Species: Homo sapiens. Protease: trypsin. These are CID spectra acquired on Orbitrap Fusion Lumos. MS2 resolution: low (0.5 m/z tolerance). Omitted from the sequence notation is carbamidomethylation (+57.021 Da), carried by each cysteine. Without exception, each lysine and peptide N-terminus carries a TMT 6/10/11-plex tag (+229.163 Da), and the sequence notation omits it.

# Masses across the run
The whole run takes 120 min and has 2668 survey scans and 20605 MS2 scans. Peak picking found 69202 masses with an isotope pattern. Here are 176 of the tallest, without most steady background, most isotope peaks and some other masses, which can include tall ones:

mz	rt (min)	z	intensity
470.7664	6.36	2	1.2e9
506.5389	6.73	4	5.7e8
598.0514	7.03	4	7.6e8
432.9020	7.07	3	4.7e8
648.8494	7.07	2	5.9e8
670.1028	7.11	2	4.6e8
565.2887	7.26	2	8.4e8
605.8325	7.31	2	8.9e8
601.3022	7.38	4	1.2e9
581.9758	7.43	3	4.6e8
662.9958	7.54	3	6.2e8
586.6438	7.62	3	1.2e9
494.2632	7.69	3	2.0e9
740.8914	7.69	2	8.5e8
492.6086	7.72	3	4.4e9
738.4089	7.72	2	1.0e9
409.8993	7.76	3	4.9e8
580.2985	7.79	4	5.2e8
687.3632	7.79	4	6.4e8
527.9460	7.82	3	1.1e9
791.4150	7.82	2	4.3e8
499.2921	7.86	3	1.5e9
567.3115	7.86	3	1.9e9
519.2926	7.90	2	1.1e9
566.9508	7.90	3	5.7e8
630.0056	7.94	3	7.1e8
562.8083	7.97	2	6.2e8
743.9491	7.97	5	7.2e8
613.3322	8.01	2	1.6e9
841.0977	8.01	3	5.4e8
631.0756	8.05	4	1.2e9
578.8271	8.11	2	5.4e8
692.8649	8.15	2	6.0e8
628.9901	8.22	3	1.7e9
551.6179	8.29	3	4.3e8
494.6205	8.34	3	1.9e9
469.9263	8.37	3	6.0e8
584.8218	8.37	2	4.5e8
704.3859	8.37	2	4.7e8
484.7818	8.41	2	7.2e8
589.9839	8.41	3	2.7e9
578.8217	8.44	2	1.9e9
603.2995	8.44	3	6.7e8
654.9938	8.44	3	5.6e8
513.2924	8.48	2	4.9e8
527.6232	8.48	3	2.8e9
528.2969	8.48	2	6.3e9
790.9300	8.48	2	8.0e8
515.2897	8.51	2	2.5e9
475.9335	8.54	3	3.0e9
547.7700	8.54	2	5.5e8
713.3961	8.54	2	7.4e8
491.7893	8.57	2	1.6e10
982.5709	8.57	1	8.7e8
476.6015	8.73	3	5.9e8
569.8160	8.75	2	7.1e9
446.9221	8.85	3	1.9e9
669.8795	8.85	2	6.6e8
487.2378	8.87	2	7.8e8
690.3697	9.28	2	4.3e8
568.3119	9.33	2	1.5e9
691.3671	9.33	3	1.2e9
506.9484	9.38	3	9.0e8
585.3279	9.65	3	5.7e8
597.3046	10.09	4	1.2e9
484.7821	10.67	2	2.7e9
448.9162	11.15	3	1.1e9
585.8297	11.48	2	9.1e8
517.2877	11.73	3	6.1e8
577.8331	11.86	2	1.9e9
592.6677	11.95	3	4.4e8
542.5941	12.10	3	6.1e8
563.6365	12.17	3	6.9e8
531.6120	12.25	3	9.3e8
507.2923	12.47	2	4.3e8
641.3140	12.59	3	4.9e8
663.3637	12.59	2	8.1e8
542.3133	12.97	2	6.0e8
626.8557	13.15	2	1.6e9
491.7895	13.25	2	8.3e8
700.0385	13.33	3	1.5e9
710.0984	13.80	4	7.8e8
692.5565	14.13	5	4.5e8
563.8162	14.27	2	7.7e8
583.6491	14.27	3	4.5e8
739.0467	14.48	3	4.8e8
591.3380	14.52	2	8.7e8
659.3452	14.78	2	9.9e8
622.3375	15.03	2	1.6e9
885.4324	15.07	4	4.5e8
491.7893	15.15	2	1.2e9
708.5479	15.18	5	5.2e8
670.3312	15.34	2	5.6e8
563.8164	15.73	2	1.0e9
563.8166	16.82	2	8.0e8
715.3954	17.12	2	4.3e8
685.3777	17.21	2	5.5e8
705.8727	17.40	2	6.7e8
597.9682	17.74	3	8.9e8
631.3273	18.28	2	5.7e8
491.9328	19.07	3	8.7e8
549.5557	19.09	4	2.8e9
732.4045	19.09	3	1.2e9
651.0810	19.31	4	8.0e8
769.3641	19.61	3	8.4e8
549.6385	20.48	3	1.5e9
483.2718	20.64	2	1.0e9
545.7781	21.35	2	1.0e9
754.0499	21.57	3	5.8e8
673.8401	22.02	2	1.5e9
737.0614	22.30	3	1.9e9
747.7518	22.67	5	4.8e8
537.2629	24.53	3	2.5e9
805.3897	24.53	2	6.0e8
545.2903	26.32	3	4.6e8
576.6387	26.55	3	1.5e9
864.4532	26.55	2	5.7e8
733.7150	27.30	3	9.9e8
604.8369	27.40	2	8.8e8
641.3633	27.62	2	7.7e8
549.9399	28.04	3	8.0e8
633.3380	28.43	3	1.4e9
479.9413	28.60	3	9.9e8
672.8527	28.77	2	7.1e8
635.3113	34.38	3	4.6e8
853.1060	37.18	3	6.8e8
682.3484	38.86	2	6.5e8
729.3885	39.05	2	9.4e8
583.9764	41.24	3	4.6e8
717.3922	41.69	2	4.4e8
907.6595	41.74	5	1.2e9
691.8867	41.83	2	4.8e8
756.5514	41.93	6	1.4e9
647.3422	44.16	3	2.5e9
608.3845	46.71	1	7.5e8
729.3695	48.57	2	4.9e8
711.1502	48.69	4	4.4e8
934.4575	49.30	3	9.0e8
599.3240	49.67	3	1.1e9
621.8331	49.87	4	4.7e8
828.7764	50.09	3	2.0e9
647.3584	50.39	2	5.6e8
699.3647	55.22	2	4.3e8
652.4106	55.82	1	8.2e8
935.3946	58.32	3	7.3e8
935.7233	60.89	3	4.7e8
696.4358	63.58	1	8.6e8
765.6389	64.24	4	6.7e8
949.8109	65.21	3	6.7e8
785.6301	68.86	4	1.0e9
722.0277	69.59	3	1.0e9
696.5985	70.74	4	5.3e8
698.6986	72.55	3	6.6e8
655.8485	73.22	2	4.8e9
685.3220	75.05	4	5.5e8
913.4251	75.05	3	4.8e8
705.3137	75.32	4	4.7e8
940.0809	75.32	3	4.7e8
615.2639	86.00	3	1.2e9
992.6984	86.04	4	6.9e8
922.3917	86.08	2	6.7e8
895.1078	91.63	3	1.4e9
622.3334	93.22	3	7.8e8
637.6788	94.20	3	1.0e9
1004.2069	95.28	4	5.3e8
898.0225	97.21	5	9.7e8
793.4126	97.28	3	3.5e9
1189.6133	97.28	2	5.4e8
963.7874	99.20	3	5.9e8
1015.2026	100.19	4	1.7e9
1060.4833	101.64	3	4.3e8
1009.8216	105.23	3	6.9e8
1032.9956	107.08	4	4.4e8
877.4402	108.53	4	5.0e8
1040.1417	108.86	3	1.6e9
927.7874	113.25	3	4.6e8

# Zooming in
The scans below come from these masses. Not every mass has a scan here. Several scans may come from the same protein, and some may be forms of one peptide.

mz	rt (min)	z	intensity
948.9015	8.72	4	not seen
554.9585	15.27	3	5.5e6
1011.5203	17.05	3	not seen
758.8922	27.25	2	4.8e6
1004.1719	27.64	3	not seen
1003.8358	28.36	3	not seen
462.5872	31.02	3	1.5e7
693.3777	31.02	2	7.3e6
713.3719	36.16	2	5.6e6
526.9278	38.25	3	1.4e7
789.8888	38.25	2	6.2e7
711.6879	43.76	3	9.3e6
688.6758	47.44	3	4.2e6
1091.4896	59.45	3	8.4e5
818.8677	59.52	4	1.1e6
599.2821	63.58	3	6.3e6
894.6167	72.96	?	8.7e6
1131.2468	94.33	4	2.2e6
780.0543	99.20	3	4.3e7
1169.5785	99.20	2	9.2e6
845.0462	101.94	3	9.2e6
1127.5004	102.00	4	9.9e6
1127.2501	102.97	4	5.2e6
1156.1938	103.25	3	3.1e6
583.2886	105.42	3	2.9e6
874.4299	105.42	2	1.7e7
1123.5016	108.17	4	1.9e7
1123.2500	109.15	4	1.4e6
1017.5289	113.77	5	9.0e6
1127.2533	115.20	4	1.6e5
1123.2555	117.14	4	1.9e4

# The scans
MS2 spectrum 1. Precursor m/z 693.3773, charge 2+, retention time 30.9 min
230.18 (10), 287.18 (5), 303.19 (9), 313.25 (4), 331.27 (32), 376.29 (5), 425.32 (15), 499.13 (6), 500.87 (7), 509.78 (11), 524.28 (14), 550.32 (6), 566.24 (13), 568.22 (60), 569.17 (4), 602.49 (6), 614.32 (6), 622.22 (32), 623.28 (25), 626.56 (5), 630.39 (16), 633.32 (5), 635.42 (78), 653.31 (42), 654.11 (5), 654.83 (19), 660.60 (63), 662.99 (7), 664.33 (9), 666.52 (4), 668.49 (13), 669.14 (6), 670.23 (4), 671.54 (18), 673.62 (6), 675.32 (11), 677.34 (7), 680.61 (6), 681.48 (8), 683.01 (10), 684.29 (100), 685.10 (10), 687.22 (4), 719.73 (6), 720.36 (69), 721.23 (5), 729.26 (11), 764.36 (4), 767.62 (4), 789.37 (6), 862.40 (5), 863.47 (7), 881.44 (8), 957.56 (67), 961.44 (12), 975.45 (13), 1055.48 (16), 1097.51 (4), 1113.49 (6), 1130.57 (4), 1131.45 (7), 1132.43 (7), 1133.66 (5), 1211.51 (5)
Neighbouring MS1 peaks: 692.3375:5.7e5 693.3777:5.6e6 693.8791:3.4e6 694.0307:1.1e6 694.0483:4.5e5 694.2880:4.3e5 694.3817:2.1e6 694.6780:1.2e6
First choice: TPAS(ph)PVVHIR (confident, 99%)
From: Heterogeneous nuclear ribonucleoprotein L (HNRNPL, P14866)
Peak labels: {"a1": 303.19, "b1": 331.27, "y3": 425.32, "b3": 499.13, "b8-H3PO4^2+": 500.87, "y4": 524.28, "b4-H3PO4": 568.22, "b4-H3PO4 iso1": 569.17, "precursor-H2O^2+": 684.29, "y6": 720.36, "y6 iso1": 721.23, "b6-H3PO4": 764.36, "y7-H3PO4": 789.37, "b6": 862.40, "b7-H3PO4": 863.47, "y9-H3PO4": 957.56, "b7": 961.44, "y9": 1055.48, "b9-H3PO4": 1113.49, "b9": 1211.51}

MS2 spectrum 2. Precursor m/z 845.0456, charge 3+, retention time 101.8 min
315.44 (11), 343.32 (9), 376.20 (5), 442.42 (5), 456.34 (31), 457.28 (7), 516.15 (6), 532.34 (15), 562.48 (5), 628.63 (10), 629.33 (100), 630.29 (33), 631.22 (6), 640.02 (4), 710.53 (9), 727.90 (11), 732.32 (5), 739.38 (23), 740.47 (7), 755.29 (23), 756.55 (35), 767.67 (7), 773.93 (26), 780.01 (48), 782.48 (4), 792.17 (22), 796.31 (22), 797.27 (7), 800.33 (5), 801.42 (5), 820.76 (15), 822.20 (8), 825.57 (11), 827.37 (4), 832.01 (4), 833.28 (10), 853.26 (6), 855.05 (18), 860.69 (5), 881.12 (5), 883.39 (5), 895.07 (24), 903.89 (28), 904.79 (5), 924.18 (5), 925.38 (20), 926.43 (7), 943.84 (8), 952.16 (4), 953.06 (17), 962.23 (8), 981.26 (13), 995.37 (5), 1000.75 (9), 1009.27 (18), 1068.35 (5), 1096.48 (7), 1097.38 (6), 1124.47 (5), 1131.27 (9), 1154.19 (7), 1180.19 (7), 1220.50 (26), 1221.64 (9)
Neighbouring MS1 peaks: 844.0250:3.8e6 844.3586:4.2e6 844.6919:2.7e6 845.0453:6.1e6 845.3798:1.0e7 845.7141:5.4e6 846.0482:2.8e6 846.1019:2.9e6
First choice: LLPSVWS(ph)ESEDGAGS(ph)PPPYR (leaning, 75%) / LLPSVWSES(ph)EDGAGS(ph)PPPYR (doubtful, 20%)
From: Methyl-CpG-binding domain protein 1 (MBD1, Q9UIS9)
Peak labels (top candidate): {"y5^2+ or a1": 315.44, "b1": 343.32, "y9-H3PO4^2+": 442.42, "b2": 456.34, "b2 iso1": 457.28, "y4": 532.34, "y5": 629.33, "y5 iso1": 630.29, "b10-H2O^2+": 710.53, "b11-H3PO4^2+": 727.90, "b5": 739.38, "b5 iso1": 740.47, "y7-H3PO4": 755.29, "b12-H3PO4^2+": 756.55, "b13-H3PO4^2+": 792.17, "y6": 796.31, "y6 iso1": 797.27, "b14-H3PO4^2+": 820.76, "b13-H2O^2+": 832.01, "y7": 853.26, "y9-H3PO4": 883.39, "b15-H3PO4^2+": 903.89, "b6": 925.38, "b6 iso1": 926.43, "b15-H2O^2+": 943.84, "b15^2+": 953.06, "y9": 981.26, "y10": 1096.48, "y10 iso1": 1097.38, "b19-H3PO4^2+": 1131.27, "b19^2+": 1180.19}

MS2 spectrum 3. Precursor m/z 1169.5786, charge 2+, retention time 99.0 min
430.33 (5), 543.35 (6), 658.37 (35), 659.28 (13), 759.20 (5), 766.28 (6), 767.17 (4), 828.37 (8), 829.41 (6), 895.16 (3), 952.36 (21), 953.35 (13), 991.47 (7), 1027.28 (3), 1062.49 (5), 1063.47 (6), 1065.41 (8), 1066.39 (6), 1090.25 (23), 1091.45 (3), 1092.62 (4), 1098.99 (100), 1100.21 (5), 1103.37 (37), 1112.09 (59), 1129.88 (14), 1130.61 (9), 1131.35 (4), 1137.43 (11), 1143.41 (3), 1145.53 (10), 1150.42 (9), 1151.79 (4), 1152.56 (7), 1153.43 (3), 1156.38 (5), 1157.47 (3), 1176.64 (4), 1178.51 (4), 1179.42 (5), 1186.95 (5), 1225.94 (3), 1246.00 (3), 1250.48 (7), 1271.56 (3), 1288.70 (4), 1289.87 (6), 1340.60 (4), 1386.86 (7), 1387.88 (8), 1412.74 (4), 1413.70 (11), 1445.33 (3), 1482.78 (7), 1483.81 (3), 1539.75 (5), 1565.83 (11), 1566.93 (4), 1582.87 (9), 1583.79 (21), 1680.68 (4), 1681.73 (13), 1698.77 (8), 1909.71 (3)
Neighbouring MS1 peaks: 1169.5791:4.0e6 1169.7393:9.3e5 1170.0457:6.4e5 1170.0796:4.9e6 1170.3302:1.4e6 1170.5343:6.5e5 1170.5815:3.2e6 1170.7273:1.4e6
First choice: TVLDTS(ph)YALIGETVNNYR (fairly confident, 90%) / TVLDT(ph)SYALIGETVNNYR (doubtful, 10%)
From: Centromere protein C (CENPC, Q03188)
Peak labels (top candidate): {"b2": 430.33, "b3": 543.35, "b4": 658.37, "b4 iso1": 659.28, "y6": 766.28, "y6 iso1": 767.17, "b6-H3PO4": 828.37, "y8": 952.36, "y8 iso1": 953.35, "b7-H3PO4": 991.47, "b8-H3PO4": 1062.49, "y9": 1065.41, "y9 iso1": 1066.39, "y10": 1178.51, "b10-H3PO4": 1288.70, "b10": 1386.86, "y12": 1412.74, "y14-H3PO4": 1582.87, "y14": 1680.68}

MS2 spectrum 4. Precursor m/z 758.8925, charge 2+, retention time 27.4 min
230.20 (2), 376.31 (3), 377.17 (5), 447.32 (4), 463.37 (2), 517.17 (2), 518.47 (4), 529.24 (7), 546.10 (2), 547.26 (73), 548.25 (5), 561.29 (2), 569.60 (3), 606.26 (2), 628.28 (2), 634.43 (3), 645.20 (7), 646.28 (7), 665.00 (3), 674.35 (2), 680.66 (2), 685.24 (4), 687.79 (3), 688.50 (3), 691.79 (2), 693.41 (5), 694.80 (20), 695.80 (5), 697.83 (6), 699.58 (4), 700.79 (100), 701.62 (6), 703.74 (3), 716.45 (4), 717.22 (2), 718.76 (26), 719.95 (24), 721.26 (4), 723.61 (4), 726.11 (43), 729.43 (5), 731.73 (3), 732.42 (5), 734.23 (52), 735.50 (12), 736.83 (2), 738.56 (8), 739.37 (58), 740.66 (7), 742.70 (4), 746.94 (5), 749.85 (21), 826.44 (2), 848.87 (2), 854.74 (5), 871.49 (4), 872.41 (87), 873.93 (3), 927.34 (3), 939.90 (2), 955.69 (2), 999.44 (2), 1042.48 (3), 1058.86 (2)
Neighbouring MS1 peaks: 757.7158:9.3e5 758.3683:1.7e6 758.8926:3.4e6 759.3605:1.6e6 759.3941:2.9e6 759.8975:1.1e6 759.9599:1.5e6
First choice: FST(ph)PEQAAK (leaning, 75%) / FS(ph)TPEQAAK (doubtful, 20%)
From: Heterogeneous nuclear ribonucleoprotein L (HNRNPL, P14866)
Peak labels (top candidate): {"y1": 376.31, "b1": 377.17, "y2": 447.32, "b3-H3PO4": 547.26, "b3-H3PO4 iso1": 548.25, "b3": 645.20, "precursor-H2O^2+": 749.85, "b5": 871.49, "y6": 872.41, "b6": 999.44}

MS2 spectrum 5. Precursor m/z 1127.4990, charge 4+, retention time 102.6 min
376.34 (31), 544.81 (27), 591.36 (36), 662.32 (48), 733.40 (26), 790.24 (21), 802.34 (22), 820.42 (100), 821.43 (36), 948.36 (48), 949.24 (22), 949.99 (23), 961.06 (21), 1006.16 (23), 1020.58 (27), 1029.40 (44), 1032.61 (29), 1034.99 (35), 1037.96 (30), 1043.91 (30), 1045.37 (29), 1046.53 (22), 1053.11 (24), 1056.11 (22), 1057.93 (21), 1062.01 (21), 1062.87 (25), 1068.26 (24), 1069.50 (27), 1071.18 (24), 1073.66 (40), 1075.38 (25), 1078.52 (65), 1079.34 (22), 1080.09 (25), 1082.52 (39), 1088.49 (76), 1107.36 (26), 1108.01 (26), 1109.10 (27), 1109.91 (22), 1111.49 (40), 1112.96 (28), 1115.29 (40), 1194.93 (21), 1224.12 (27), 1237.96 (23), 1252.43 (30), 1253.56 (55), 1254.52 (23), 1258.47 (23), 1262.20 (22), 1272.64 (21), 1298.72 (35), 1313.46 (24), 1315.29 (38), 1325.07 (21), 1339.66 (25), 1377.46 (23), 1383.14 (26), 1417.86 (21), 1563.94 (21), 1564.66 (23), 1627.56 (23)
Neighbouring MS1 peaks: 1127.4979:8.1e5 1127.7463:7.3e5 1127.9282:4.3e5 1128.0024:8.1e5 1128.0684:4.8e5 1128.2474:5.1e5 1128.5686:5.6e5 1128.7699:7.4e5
First choice: SQSEESASAFSADDLM(ox)S(ph)IDLAEQMANDSDDSISAATNK at M+1 (doubtful, 20%) / SQSEESASAFSADDLMSIDLAEQM(ox)ANDSDDS(ph)ISAATNK at M+1 (doubtful, 15%) / SQSEESASAFSADDLM(ox)SIDLAEQMANDS(ph)DDSISAATNK at M+1 (doubtful, 15%) / SQSEESAS(ph)AFSADDLM(ox)SIDLAEQMANDSDDSISAATNK at M+1 (doubtful, 10%)
From: Double-strand break repair protein MRE11 (MRE11, P49959), if the peptide is right
Peak labels (top candidate): {"y1": 376.34, "y3": 591.36, "y4": 662.32, "y5": 733.40, "b5": 790.24, "y6-H2O": 802.34, "y6": 820.42, "y6 iso1": 821.43, "b7": 948.36, "b7 iso1": 949.24, "y8": 1020.58, "b17^2+": 1034.99, "a9": 1078.52, "b9-H2O": 1088.49, "b10": 1253.56, "b10 iso1": 1254.52, "y28^2+": 1627.56}

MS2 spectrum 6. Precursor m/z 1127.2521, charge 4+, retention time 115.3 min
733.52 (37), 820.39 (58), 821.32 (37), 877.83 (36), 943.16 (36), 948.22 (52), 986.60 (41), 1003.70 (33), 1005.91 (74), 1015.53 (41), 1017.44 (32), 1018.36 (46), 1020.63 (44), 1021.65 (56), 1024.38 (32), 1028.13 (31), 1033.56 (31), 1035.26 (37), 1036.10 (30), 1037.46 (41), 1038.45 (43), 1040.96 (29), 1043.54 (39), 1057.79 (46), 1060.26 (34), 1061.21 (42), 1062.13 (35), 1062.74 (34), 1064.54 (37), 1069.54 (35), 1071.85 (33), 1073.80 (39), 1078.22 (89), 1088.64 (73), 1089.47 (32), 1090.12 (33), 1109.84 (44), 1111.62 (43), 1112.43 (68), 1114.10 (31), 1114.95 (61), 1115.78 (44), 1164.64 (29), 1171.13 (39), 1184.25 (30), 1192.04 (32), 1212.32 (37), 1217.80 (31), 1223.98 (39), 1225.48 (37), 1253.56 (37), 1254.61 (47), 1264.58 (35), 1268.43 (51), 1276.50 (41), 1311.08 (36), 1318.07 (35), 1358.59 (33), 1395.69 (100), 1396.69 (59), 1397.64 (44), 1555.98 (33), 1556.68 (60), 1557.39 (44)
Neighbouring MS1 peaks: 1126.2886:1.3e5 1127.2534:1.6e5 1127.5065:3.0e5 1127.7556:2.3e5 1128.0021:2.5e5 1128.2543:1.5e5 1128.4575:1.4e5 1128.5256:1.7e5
First choice: SQSEESASAFSADDLMSIDLAEQM(ox)ANDS(ph)DDSISAATNK (doubtful, 20%) / SQSEESASAFSADDLMS(ph)IDLAEQM(ox)ANDSDDSISAATNK (doubtful, 15%) / SQSEESASAFSADDLMSIDLAEQM(ox)ANDSDDS(ph)ISAATNK (doubtful, 10%) / SQSEESASAFS(ph)ADDLMSIDLAEQM(ox)ANDSDDSISAATNK (doubtful, 5%)
From: Double-strand break repair protein MRE11 (MRE11, P49959), if the peptide is right
Peak labels (top candidate): {"y5": 733.52, "y6": 820.39, "y6 iso1": 821.32, "y8": 1020.63, "b10": 1253.56, "y22^2+": 1311.08}

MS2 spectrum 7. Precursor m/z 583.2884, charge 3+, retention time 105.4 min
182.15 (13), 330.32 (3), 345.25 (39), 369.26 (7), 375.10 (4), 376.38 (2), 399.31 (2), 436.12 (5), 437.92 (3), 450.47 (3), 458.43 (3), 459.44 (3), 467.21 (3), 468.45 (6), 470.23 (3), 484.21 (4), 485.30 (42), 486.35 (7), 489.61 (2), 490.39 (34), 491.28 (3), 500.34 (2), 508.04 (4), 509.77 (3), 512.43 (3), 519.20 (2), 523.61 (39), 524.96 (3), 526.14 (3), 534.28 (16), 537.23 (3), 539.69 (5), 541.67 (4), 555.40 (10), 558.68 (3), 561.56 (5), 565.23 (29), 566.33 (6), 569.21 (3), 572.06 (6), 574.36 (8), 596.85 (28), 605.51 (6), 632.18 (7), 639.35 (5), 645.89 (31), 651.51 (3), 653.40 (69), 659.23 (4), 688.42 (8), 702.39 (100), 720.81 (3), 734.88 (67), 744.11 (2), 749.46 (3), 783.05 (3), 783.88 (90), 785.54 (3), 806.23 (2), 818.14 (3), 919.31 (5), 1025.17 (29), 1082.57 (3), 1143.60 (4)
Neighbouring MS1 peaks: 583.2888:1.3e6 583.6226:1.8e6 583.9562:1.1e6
First choice: ALAPS(ph)PPAEFIYY (fairly confident, 90%)
From: Methyl-CpG-binding domain protein 1 (MBD1, Q9UIS9)
Peak labels: {"y1": 182.15, "y2": 345.25, "y3": 458.43, "b3": 485.30, "b3 iso1": 486.35, "b8^2+": 508.04, "b9-H3PO4^2+": 523.61, "b10-H3PO4^2+": 596.85, "y4": 605.51, "b10^2+": 645.89, "b5-H3PO4": 651.51, "b11-H3PO4^2+": 653.40, "b11^2+": 702.39, "b12-H3PO4^2+": 734.88, "b5": 749.46, "b12^2+": 783.88, "b9": 1143.60}

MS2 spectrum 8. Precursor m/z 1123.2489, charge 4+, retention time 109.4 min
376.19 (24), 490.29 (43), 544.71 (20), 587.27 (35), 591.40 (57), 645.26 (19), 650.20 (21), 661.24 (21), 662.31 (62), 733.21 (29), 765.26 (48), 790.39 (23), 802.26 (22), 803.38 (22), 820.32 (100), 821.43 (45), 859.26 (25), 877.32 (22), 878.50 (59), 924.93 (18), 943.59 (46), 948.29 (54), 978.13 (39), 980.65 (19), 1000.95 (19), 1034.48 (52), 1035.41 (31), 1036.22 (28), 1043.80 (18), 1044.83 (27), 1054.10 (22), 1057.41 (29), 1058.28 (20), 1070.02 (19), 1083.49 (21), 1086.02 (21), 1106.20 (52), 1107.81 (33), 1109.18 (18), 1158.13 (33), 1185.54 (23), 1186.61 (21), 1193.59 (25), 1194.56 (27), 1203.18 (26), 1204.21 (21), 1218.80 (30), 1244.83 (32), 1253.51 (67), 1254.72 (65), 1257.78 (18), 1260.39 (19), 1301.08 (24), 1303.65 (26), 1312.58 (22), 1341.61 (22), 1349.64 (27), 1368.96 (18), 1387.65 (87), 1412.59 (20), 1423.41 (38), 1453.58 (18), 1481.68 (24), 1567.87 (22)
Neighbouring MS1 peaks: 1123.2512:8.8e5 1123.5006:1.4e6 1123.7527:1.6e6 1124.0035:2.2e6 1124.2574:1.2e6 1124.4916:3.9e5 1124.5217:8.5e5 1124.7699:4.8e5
First choice: SQSEESASAFSADDLMSIDLAEQMANDS(ph)DDSISAATNK (doubtful, 30%) / SQSEESASAFSADDLMSIDLAEQMANDSDDS(ph)ISAATNK (doubtful, 30%) / SQSEESASAFSADDLMS(ph)IDLAEQMANDSDDSISAATNK (doubtful, 25%)
From: Double-strand break repair protein MRE11 (MRE11, P49959), if the peptide is right
Peak labels (top candidate): {"y1": 376.19, "y2": 490.29, "y3": 591.40, "y4-NH3": 645.26, "b4": 661.24, "y4": 662.31, "y5": 733.21, "b5": 790.39, "y6-NH3": 803.38, "y6": 820.32, "y6 iso1": 821.43, "b6-H2O or y14^2+": 859.26, "b6": 877.32, "y15^2+": 924.93, "b7": 948.29, "b9": 1106.20, "y20^2+": 1203.18, "b10": 1253.51, "b22^2+": 1257.78, "b23-H2O^2+ or a11": 1312.58, "y23^2+": 1368.96}

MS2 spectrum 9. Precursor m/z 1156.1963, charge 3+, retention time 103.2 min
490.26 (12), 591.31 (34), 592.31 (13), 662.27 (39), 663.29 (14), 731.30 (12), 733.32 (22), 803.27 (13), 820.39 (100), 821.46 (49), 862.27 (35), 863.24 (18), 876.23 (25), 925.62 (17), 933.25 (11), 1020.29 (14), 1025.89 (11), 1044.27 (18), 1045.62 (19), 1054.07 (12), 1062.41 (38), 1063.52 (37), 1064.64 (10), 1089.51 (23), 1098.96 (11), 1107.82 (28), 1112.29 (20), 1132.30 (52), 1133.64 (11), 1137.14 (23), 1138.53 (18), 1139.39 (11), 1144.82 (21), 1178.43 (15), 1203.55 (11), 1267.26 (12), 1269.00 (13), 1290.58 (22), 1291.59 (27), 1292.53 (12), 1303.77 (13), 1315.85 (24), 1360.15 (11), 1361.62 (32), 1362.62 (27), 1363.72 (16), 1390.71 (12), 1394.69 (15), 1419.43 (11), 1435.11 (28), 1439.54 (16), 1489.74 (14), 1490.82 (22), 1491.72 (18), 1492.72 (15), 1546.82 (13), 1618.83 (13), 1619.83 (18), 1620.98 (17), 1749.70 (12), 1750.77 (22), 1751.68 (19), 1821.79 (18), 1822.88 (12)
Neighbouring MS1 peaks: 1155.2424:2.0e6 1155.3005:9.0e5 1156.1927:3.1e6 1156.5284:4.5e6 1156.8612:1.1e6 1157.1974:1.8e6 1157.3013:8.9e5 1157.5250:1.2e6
First choice: SADDLMSIDLAEQMANDS(ph)DDSISAATNK (leaning, 75%) / SADDLMSIDLAEQMANDSDDS(ph)ISAATNK (doubtful, 20%)
From: Double-strand break repair protein MRE11 (MRE11, P49959)
Peak labels (top candidate): {"y2": 490.26, "y3": 591.31, "y3 iso1": 592.31, "y4": 662.27, "y4 iso1": 663.29, "b5": 731.30, "y5": 733.32, "y6": 820.39, "y6 iso1": 821.46, "b6": 862.27, "b6 iso1": 863.24, "b17^2+": 1025.89, "b8": 1062.41, "b10": 1290.58, "b11": 1361.62, "b11 iso1": 1362.62, "b13": 1618.83, "b14": 1749.70, "y15-H3PO4": 1750.77, "y15-H3PO4 iso1": 1751.68}

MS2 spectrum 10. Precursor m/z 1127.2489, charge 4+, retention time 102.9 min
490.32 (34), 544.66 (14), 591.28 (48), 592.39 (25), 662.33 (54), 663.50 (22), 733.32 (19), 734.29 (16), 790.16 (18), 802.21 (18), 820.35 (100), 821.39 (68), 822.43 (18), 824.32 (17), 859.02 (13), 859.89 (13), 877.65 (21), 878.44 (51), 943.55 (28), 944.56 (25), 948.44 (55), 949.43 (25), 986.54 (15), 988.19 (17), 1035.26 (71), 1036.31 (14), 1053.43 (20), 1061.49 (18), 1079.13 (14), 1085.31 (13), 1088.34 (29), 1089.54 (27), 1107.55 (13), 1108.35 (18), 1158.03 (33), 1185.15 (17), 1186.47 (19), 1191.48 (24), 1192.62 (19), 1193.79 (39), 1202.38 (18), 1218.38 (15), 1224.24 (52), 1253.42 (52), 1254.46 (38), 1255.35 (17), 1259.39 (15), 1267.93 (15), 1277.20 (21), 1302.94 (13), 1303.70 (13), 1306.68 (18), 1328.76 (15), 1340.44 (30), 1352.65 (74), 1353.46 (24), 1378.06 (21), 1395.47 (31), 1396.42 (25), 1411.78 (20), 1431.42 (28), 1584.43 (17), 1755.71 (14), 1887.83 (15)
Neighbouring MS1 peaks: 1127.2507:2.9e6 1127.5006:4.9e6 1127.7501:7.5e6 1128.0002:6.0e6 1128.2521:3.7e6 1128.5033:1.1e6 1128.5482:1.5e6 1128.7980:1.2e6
First choice: SQSEESASAFSADDLMSIDLAEQM(ox)ANDS(ph)DDSISAATNK (doubtful, 35%) / SQSEESASAFSADDLMSIDLAEQM(ox)ANDSDDS(ph)ISAATNK (doubtful, 30%) / SQSEESASAFSADDLM(ox)SIDLAEQMANDS(ph)DDSISAATNK (doubtful, 10%) / SQSEESASAFSADDLMS(ph)IDLAEQM(ox)ANDSDDSISAATNK (doubtful, 5%)
From: Double-strand break repair protein MRE11 (MRE11, P49959)
Peak labels (top candidate): {"y2": 490.32, "y3": 591.28, "y3 iso1": 592.39, "y4": 662.33, "y4 iso1": 663.50, "y5": 733.32, "b5": 790.16, "y6": 820.35, "y6 iso1": 821.39, "b16^2+": 943.55, "b7": 948.44, "b7 iso1": 949.43, "b8": 1035.26, "b8 iso1": 1036.31, "y17^2+": 1061.49, "b9-H2O": 1088.34, "b20^2+": 1158.03, "b10": 1253.42, "b10 iso1": 1254.46, "y21^2+": 1267.93, "b11": 1340.44, "b24^2+": 1395.47}

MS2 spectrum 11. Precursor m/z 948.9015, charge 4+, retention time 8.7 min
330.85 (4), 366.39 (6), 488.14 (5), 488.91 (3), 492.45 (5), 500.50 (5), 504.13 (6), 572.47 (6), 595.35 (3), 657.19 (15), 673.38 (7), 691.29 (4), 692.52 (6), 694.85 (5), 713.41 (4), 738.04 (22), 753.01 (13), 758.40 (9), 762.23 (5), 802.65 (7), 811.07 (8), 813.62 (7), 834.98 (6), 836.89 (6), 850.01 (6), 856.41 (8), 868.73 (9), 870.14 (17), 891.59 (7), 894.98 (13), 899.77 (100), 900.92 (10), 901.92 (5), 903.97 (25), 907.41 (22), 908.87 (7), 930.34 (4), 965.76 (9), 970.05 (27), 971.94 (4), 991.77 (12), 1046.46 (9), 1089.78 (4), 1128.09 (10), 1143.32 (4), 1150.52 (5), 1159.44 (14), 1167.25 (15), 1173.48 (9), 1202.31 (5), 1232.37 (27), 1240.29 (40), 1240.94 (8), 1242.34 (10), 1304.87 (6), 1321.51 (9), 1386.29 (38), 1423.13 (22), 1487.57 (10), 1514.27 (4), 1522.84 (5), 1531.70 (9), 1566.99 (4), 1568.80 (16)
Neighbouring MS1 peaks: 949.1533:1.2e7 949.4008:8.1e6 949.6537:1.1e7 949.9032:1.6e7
First choice: unassigned

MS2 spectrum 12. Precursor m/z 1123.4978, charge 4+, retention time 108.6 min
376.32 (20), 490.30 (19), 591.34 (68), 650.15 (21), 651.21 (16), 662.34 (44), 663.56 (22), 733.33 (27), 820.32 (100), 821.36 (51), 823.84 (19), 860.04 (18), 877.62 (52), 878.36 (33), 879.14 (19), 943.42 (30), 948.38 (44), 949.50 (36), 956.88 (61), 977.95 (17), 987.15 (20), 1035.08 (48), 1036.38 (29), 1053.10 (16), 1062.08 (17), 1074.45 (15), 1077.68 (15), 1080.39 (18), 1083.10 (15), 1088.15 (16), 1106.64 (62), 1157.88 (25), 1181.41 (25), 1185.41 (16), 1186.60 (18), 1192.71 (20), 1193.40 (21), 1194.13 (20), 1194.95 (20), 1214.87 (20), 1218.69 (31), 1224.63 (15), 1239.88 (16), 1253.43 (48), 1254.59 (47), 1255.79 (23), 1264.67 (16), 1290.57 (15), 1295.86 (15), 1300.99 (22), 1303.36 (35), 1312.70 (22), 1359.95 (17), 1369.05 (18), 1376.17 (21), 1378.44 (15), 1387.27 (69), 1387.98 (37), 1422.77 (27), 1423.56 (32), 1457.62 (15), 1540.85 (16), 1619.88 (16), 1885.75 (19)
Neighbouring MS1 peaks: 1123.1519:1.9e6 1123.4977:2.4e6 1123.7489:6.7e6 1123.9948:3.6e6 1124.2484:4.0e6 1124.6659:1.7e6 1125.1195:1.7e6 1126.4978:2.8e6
First choice: SQSEESASAFSADDLMSIDLAEQMANDSDDS(ph)ISAATNK at M+1 (tentative, 40%) / SQSEESASAFSADDLMSIDLAEQMANDS(ph)DDSISAATNK at M+1 (tentative, 40%)
From: Double-strand break repair protein MRE11 (MRE11, P49959), if the peptide is right
Peak labels (top candidate): {"y1": 376.32, "y2": 490.30, "y3": 591.34, "y4": 662.34, "y5": 733.33, "y6": 820.32, "y6 iso1": 821.36, "y13^2+": 823.84, "b7": 948.38, "b9": 1106.64, "b20^2+": 1157.88, "b21^2+": 1193.40, "y20-H2O^2+": 1194.13, "b10": 1253.43, "b10 iso1": 1254.59, "y22^2+": 1303.36, "y23^2+": 1369.05, "y24-H3PO4^2+": 1376.17, "b24^2+": 1387.27, "b25^2+": 1422.77, "b16": 1885.75}

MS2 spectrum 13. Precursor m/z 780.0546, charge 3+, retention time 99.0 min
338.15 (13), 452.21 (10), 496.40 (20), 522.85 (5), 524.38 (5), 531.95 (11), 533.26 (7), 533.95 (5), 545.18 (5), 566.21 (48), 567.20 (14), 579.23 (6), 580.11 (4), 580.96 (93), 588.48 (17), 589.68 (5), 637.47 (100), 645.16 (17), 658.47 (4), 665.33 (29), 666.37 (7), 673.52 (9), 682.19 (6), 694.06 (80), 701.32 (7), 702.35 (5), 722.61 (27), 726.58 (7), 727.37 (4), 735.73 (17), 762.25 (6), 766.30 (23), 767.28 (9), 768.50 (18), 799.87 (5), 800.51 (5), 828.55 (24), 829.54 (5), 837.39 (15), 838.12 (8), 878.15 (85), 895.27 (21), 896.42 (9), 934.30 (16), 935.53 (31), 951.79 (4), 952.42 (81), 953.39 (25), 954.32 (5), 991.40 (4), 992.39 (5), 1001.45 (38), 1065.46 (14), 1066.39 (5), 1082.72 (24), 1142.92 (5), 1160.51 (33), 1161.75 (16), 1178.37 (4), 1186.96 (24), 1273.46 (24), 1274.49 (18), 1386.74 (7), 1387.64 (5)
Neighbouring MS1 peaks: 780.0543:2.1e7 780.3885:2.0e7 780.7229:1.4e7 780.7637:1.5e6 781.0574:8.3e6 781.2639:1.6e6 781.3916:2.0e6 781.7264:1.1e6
First choice: TVLDT(ph)SYALIGETVNNYR (tentative, 40%) / TVLDTS(ph)YALIGETVNNYR (tentative, 40%) / T(ph)VLDTSYALIGETVNNYR (doubtful, 15%)
From: Centromere protein C (CENPC, Q03188)
Peak labels (top candidate): {"y2": 338.15, "y3": 452.21, "b7-H3PO4^2+": 496.40, "y9-H2O^2+": 524.38, "y9^2+": 533.26, "y4": 566.21, "y4 iso1": 567.20, "b8^2+ or y10-H2O^2+": 580.96, "b9-H3PO4^2+": 588.48, "b9^2+": 637.47, "b10-H3PO4^2+": 645.16, "b4": 658.47, "y5": 665.33, "y5 iso1": 666.37, "b11-H3PO4^2+": 673.52, "b10^2+": 694.06, "b11^2+": 722.61, "y6": 766.30, "y6 iso1": 767.28, "b13-H2O^2+ or b6-H3PO4": 828.55, "b13^2+": 837.39, "b14-H3PO4^2+": 838.12, "b14-H2O^2+": 878.15, "y7 or b15-H3PO4^2+": 895.27, "y8-H2O": 934.30, "y8": 952.42, "y8 iso1": 953.39, "b7-H3PO4": 991.40, "b16^2+": 1001.45, "y9": 1065.46, "y9 iso1": 1066.39, "b17^2+": 1082.72, "b8": 1160.51, "b9": 1273.46, "b9 iso1": 1274.49, "b10": 1386.74, "b10 iso1": 1387.64}

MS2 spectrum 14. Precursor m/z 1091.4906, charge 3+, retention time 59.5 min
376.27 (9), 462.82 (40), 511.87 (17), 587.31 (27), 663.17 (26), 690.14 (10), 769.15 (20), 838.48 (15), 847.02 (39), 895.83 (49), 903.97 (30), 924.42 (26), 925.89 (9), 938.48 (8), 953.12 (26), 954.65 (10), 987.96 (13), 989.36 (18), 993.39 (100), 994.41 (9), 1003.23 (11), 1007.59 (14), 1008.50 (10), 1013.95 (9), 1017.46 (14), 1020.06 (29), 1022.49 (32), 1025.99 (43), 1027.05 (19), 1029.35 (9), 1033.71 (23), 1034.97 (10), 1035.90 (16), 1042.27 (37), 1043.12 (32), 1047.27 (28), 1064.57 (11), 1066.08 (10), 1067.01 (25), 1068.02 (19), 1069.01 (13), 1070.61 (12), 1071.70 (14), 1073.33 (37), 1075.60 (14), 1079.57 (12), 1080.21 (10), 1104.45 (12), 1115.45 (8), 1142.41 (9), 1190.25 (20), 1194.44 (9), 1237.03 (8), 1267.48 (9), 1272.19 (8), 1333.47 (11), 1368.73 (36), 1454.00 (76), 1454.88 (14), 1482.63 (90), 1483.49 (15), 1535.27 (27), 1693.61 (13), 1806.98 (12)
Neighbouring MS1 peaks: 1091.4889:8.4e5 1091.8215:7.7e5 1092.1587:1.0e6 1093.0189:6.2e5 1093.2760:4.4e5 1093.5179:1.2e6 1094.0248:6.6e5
First choice: NDQDTWDYTNPNLSGQGDPGS(ph)NPNK (confident, 99%)
From: Heterogeneous nuclear ribonucleoprotein L (HNRNPL, P14866)
Peak labels: {"y1": 376.27, "y7-H3PO4^2+": 462.82, "y7^2+": 511.87, "b3 or y3": 587.31, "b12-H2O^2+ or y14-H2O^2+": 838.48, "y15^2+": 895.83, "b13^2+": 903.97, "y7-H3PO4": 924.42, "b14-H2O^2+": 938.48, "y16^2+": 953.12, "y17-H3PO4^2+": 954.65, "b6": 989.36, "y7": 1022.49, "b7": 1104.45, "y19^2+": 1142.41, "y9": 1194.44, "b8": 1267.48, "b9": 1368.73, "b10": 1482.63, "b10 iso1": 1483.49, "b12 or y14": 1693.61, "y16-H3PO4 or b13": 1806.98}

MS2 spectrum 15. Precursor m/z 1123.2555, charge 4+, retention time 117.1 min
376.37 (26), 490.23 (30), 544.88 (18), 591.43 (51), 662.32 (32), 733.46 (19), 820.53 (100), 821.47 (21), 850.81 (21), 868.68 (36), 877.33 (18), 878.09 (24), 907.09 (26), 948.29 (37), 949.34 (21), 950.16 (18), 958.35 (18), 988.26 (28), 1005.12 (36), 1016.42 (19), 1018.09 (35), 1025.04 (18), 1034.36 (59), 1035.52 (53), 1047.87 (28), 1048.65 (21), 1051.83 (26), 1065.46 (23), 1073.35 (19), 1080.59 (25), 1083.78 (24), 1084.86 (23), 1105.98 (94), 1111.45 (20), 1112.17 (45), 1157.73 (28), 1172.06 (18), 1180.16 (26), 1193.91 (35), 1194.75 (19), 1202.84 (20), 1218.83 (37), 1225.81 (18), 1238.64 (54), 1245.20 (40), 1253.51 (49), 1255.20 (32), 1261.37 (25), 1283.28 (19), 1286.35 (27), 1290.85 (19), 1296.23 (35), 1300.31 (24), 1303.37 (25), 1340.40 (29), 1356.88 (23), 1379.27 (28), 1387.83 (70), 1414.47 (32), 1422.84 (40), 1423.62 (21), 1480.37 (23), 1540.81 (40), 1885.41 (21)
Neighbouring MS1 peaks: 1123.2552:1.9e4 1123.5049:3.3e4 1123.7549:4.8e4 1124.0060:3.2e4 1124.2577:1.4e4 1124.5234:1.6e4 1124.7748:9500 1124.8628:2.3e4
First choice: SQSEESASAFSADDLMSIDLAEQMANDS(ph)DDSISAATNK (doubtful, 30%) / SQSEESASAFSADDLMSIDLAEQMANDSDDS(ph)ISAATNK (doubtful, 30%) / SQSEESASAFSADDLMS(ph)IDLAEQMANDSDDSISAATNK (doubtful, 25%)
From: Double-strand break repair protein MRE11 (MRE11, P49959)
Peak labels (top candidate): {"y1": 376.37, "y2": 490.23, "y3": 591.43, "y4": 662.32, "y5": 733.46, "y6": 820.53, "y6 iso1": 821.47, "b6": 877.33, "b7": 948.29, "b7 iso1": 949.34, "b20^2+": 1157.73, "y20^2+": 1202.84, "b10": 1253.51, "y22^2+": 1303.37, "b11": 1340.40, "b25^2+": 1422.84}

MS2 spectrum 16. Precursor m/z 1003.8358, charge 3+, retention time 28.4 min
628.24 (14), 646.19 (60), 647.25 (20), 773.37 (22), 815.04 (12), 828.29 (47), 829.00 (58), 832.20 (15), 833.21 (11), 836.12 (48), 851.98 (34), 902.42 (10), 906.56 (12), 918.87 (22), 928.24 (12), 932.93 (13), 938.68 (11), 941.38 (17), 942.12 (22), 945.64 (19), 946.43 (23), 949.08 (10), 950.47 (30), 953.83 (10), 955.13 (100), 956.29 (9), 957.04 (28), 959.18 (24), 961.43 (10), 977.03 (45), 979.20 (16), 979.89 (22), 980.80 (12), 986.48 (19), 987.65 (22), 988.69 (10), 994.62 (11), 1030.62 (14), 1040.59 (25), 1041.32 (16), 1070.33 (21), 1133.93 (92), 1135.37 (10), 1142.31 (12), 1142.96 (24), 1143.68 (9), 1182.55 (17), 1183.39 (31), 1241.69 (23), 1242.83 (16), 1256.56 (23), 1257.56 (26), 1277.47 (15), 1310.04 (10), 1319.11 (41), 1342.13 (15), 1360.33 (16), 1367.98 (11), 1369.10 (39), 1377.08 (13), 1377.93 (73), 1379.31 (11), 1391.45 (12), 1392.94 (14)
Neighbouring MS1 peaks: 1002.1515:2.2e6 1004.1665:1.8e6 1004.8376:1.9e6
First choice: EGKPEIEGKPES(ph)EGEPGSETR (confident, 99%)
From: Transcription elongation factor A protein-like 4 (TCEAL4, Q96EI5)
Peak labels: {"y6-H2O or b11^3+": 628.24, "y6": 646.19, "y6 iso1": 647.25, "b3": 773.37, "b9^2+": 829.00, "y8": 832.20, "y14-H3PO4^2+": 836.12, "y16-H3PO4^2+": 957.04, "y9": 961.43, "b13-H3PO4^2+": 1040.59, "y17^2+ or y18-H3PO4^2+": 1070.33, "b15-H3PO4^2+": 1133.93, "b15^2+ or b16-H3PO4^2+": 1182.55, "b7": 1241.69, "b7 iso1": 1242.83, "y11": 1257.56, "b19-H3PO4^2+": 1319.11, "b19^2+": 1367.98, "b20-H3PO4^2+": 1369.10}

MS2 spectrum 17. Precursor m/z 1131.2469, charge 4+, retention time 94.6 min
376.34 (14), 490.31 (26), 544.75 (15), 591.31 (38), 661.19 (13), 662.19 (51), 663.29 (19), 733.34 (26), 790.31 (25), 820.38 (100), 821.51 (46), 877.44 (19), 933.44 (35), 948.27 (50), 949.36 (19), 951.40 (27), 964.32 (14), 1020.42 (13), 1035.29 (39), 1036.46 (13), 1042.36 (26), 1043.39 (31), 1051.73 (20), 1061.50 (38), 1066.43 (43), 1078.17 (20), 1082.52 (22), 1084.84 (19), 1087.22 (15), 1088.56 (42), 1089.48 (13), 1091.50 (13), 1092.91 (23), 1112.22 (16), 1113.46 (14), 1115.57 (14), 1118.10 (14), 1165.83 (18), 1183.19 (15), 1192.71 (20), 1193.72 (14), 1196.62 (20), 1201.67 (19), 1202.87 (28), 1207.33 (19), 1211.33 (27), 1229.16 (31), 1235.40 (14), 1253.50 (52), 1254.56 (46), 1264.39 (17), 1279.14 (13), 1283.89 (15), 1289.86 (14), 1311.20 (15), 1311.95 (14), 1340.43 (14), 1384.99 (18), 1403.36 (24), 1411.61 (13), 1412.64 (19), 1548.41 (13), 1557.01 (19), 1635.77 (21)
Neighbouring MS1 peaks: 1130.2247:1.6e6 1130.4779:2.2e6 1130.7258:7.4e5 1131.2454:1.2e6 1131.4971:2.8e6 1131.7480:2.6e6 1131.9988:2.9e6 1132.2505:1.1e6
First choice: SQSEESASAFSADDLM(ox)SIDLAEQM(ox)ANDS(ph)DDSISAATNK (tentative, 45%) / SQSEESASAFSADDLM(ox)SIDLAEQM(ox)ANDSDDS(ph)ISAATNK (doubtful, 25%) / SQSEESASAFSADDLM(ox)S(ph)IDLAEQM(ox)ANDSDDSISAATNK (doubtful, 20%)
From: Double-strand break repair protein MRE11 (MRE11, P49959)
Peak labels (top candidate): {"y2": 490.31, "y3": 591.31, "b4": 661.19, "y4": 662.19, "y4 iso1": 663.29, "y5": 733.34, "b5": 790.31, "y6": 820.38, "y6 iso1": 821.51, "b6": 877.44, "y7": 933.44, "b7": 948.27, "b7 iso1": 949.36, "y8": 1020.42, "b8": 1035.29, "b8 iso1": 1036.46, "y17^2+": 1061.50, "y20^2+": 1211.33, "b10-H2O": 1235.40, "b10": 1253.50, "b10 iso1": 1254.56, "y22^2+": 1311.20, "b11": 1340.43, "y23^2+": 1384.99, "b24^2+": 1403.36, "b12": 1411.61}

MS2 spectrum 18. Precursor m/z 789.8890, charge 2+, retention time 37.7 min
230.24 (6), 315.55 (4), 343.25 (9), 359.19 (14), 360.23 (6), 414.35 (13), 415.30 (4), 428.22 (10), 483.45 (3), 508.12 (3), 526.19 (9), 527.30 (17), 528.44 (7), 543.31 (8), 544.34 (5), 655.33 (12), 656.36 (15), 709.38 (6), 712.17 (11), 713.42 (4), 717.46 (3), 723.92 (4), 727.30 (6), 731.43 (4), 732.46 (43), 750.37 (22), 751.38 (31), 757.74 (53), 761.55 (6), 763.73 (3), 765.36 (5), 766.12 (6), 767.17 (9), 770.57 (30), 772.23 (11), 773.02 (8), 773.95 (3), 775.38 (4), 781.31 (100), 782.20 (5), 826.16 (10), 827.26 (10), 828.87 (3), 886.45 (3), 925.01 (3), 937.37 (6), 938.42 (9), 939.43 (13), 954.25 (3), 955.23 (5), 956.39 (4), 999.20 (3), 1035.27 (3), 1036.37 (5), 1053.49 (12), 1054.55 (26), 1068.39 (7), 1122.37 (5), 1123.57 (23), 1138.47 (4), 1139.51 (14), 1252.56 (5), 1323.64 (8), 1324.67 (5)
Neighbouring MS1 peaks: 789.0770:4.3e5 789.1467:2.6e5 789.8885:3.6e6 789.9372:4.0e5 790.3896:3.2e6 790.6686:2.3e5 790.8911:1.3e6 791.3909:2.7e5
First choice: LAIQGPEDS(ph)PSR (fairly confident, 95%)
From: Myeloid leukemia factor 2 (MLF2, Q15773)
Peak labels: {"b1": 343.25, "y3": 359.19, "b2": 414.35, "b2 iso1": 415.30, "y4-H3PO4": 428.22, "y4-H2O": 508.12, "y4": 526.19, "b3": 527.30, "b3 iso1": 528.44, "y5-H3PO4": 543.31, "b4": 655.33, "b5": 712.17, "y6": 770.57, "precursor-H2O^2+": 781.31, "y8-H3PO4": 826.16, "b7": 938.42, "y9-H3PO4": 954.25, "y9-NH3": 1035.27, "b8-NH3": 1036.37, "b8": 1053.49, "b9-H3PO4": 1122.37, "y11-H3PO4": 1138.47}

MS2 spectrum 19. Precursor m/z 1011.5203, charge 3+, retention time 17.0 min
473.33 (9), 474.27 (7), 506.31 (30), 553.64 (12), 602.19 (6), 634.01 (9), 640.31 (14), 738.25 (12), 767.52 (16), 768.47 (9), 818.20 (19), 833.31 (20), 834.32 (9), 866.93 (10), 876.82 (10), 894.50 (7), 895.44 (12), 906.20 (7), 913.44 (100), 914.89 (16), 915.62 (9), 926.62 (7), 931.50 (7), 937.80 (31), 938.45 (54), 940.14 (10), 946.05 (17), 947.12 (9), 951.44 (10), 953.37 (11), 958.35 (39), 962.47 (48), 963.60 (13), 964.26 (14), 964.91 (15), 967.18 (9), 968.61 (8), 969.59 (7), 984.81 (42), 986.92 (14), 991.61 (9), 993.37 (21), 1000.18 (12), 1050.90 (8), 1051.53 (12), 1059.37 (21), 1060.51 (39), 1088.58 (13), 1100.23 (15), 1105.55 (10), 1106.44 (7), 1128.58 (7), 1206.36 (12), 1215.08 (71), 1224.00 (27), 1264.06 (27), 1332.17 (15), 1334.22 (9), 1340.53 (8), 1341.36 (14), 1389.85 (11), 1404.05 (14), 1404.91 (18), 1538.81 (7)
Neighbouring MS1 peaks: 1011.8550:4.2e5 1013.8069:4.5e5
First choice: RRPGAQPLPPPPPSQS(ph)PEPTEPHPR at M+1 (leaning, 80%) / RRPGAQPLPPPPPS(ph)QSPEPTEPHPR at M+1 (doubtful, 15%)
From: Methyl-CpG-binding domain protein 1 (MBD1, Q9UIS9)
Peak labels (top candidate): {"y4": 506.31, "b8^2+": 553.64, "b5": 767.52, "b5 iso1": 768.47, "y15-H3PO4^2+ or y14^2+": 818.20, "y7": 833.31, "y7 iso1": 834.32, "y15^2+": 866.93, "b15-H2O^2+": 894.50, "y16^2+": 915.62, "b16-H3PO4^2+": 938.45, "b24^3+": 953.37, "y8": 962.47, "y8 iso1": 963.60, "y17^2+": 964.26, "b16^2+ or b17-H3PO4^2+": 986.92, "b8-NH3": 1088.58, "b18^2+": 1100.23, "b8": 1105.55, "b8 iso1": 1106.44, "y10-H3PO4": 1128.58, "b21-H3PO4^2+": 1215.08, "b21^2+": 1264.06, "b23-H3PO4^2+": 1332.17, "y13": 1538.81}

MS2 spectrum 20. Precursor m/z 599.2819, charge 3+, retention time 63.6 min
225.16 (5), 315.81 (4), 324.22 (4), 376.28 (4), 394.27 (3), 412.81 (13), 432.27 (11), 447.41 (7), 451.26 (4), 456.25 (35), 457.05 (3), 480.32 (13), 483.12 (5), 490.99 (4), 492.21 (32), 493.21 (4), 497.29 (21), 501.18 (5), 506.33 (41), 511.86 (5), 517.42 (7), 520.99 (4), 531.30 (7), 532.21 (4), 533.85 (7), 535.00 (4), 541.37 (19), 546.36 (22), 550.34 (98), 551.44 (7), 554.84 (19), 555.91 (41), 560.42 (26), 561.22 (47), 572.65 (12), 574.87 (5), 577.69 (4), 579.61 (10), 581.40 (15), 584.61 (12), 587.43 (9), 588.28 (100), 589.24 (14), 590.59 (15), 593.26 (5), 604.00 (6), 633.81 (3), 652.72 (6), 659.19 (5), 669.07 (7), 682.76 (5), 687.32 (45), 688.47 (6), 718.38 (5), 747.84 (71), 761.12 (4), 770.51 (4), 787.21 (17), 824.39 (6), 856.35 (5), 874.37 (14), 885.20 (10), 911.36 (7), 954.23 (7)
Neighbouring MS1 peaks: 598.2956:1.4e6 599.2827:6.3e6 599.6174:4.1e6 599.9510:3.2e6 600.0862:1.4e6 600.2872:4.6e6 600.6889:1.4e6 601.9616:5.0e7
First choice: FDS(ph)PESHVGVAWR (confident, 99%)
From: Cystathionine beta-synthase (CBS, P35520)
Peak labels: {"y7^2+": 412.81, "y3": 432.27, "y8^2+": 456.25, "b2": 492.21, "b2 iso1": 493.21, "b7-H3PO4^2+": 506.33, "y4": 531.30, "b7-H2O^2+": 546.36, "y10-H2O^2+": 560.42, "b3-H3PO4": 561.22, "b9-H3PO4^2+": 584.61, "y5": 588.28, "y5 iso1": 589.24, "y11-H3PO4^2+": 604.00, "y11^2+": 652.72, "b3": 659.19, "b10^2+": 682.76, "y6": 687.32, "y6 iso1": 688.47, "b11^2+": 718.38, "b5-H3PO4": 787.21, "y7": 824.39, "b6-H3PO4": 874.37, "b5": 885.20, "y8": 911.36}

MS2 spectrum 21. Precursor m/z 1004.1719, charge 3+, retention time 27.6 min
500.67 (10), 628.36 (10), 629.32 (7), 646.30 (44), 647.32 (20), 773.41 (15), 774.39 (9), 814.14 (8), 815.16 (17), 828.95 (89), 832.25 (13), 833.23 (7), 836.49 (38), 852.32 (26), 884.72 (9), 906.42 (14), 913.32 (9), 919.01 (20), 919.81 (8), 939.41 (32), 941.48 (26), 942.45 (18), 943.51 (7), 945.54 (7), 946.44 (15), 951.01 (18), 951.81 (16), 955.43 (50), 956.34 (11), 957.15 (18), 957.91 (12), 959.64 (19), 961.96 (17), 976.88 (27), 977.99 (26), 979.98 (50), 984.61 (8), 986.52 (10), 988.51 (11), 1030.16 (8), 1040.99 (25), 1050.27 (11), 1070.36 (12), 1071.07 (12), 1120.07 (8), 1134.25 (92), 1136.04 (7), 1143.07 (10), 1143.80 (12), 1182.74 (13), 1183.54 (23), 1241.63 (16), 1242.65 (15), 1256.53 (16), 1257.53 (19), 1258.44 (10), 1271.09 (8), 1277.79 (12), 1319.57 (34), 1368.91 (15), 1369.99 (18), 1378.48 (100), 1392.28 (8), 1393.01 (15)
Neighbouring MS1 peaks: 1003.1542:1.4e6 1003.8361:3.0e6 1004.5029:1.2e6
First choice: EGKPEIEGKPES(ph)EGEPGSETR at M+1 (fairly confident, 85%)
From: Transcription elongation factor A protein-like 4 (TCEAL4, Q96EI5)
Peak labels: {"y6-H2O or b11^3+": 628.36, "y6": 646.30, "y6 iso1": 647.32, "b3": 773.41, "b3 iso1": 774.39, "b9^2+": 828.95, "y8": 832.25, "y8 iso1": 833.23, "y20^3+ or y14^2+": 884.72, "b11^2+": 941.48, "y16-H3PO4^2+": 957.15, "y17^2+ or y18-H3PO4^2+": 1070.36, "b15^2+": 1182.74, "b7": 1241.63, "b7 iso1": 1242.65, "y12-H3PO4": 1256.53, "y11": 1257.53, "y11 iso1": 1258.44}

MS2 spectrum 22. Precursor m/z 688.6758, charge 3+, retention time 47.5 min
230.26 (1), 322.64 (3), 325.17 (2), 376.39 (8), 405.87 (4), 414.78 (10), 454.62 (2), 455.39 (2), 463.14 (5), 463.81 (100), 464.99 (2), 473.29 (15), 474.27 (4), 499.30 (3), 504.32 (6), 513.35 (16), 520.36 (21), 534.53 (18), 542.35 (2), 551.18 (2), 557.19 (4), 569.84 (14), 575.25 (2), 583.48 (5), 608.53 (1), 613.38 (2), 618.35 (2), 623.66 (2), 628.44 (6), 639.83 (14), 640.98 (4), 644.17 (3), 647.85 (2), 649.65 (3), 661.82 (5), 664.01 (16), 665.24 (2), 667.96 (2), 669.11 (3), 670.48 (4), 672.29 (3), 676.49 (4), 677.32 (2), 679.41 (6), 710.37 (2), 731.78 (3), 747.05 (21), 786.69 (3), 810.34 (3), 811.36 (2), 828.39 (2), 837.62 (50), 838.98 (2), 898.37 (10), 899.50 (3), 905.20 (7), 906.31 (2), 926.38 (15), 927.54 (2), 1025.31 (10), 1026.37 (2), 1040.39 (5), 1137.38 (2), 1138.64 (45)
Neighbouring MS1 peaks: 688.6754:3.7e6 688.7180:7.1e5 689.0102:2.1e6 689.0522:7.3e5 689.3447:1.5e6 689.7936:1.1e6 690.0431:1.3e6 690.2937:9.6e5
First choice: TS(ph)VSQNVIPSS(ph)AQK (tentative, 50%) / TSVS(ph)QNVIPSS(ph)AQK (doubtful, 30%) / T(ph)SVSQNVIPSS(ph)AQK (doubtful, 15%)
From: Centromere protein C (CENPC, Q03188)
Peak labels (top candidate): {"y4-H3PO4^2+": 322.64, "y1": 376.39, "y6-H3PO4^2+ or b6-H3PO4^2+": 414.78, "y6^2+ or b6^2+": 463.81, "b3-H3PO4": 499.30, "y2": 504.32, "b7^2+": 513.35, "y7^2+": 520.36, "y8^2+ or b8^2+": 569.84, "y3": 575.25, "b10^2+": 661.82, "b12-H3PO4^2+": 731.78, "a6": 898.37, "y6 or b6": 926.38, "b7": 1025.31, "b7 iso1": 1026.37, "y8 or b8": 1138.64}

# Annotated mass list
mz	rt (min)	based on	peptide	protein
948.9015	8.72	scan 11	no label	-
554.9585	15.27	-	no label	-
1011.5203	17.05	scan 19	RRPGAQPLPPPPPSQS(ph)PEPTEPHPR at M+1 (site uncertain)	MBD1
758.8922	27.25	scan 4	FST(ph)PEQAAK (site uncertain)	HNRNPL
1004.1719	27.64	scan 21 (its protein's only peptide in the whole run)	EGKPEIEGKPES(ph)EGEPGSETR at M+1	TCEAL4 (rests on one peptide)
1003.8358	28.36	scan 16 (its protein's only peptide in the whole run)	EGKPEIEGKPES(ph)EGEPGSETR	TCEAL4 (rests on one peptide)
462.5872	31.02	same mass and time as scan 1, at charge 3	TPAS(ph)PVVHIR	HNRNPL
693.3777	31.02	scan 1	TPAS(ph)PVVHIR	HNRNPL
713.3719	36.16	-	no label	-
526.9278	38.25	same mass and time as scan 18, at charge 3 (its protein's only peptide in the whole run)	LAIQGPEDS(ph)PSR	MLF2 (rests on one peptide)
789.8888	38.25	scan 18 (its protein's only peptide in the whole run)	LAIQGPEDS(ph)PSR	MLF2 (rests on one peptide)
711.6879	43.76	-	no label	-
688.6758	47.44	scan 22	TS(ph)VSQNVIPSS(ph)AQK (site uncertain)	CENPC
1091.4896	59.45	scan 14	NDQDTWDYTNPNLSGQGDPGS(ph)NPNK	HNRNPL
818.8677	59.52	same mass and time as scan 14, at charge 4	NDQDTWDYTNPNLSGQGDPGS(ph)NPNK	HNRNPL
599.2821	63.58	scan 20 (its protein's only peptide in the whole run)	FDS(ph)PESHVGVAWR	CBS (rests on one peptide)
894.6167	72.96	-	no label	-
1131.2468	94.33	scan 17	SQSEESASAFSADDLM(ox)SIDLAEQM(ox)ANDS(ph)DDSISAATNK (site uncertain)	MRE11
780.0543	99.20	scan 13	TVLDT(ph)SYALIGETVNNYR (site uncertain)	CENPC
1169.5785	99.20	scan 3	TVLDTS(ph)YALIGETVNNYR (site uncertain)	CENPC
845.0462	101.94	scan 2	LLPSVWS(ph)ESEDGAGS(ph)PPPYR (site uncertain)	MBD1
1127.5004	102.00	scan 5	SQSEESASAFSADDLM(ox)S(ph)IDLAEQMANDSDDSISAATNK at M+1 (only a guess)	MRE11, if the peptide is right
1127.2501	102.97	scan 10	SQSEESASAFSADDLMSIDLAEQM(ox)ANDS(ph)DDSISAATNK (site uncertain)	MRE11
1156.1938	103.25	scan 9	SADDLMSIDLAEQMANDS(ph)DDSISAATNK (site uncertain)	MRE11
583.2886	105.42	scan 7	ALAPS(ph)PPAEFIYY	MBD1
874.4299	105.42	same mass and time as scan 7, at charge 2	ALAPS(ph)PPAEFIYY	MBD1
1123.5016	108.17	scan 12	SQSEESASAFSADDLMSIDLAEQMANDSDDS(ph)ISAATNK at M+1 (only a guess)	MRE11, if the peptide is right
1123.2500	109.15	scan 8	SQSEESASAFSADDLMSIDLAEQMANDS(ph)DDSISAATNK (only a guess)	MRE11, if the peptide is right
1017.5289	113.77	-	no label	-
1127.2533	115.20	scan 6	SQSEESASAFSADDLMSIDLAEQM(ox)ANDS(ph)DDSISAATNK (only a guess)	MRE11, if the peptide is right
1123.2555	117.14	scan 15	SQSEESASAFSADDLMSIDLAEQMANDS(ph)DDSISAATNK (site uncertain)	MRE11

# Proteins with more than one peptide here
- Scans 1, 4 and 14: 3 peptides of Heterogeneous nuclear ribonucleoprotein L (HNRNPL, P14866). These scans cover residues 98-107, 278-302 and 485-493 of its 589 residues.
- Scans 2, 7 and 19: 3 peptides of Methyl-CpG-binding domain protein 1 (MBD1, Q9UIS9). These scans cover residues 282-319 and 385-404 of its 605 residues.
- Scans 3, 13 and 22: 2 peptides of Centromere protein C (CENPC, Q03188). These scans cover residues 167-180 and 379-396 of its 943 residues.
- Scans 9, 10, 15 and 17: 2 peptides of Double-strand break repair protein MRE11 (MRE11, P49959). These scans cover residues 531-568 of its 708 residues. Scans 5, 6, 8 and 12 may belong here too.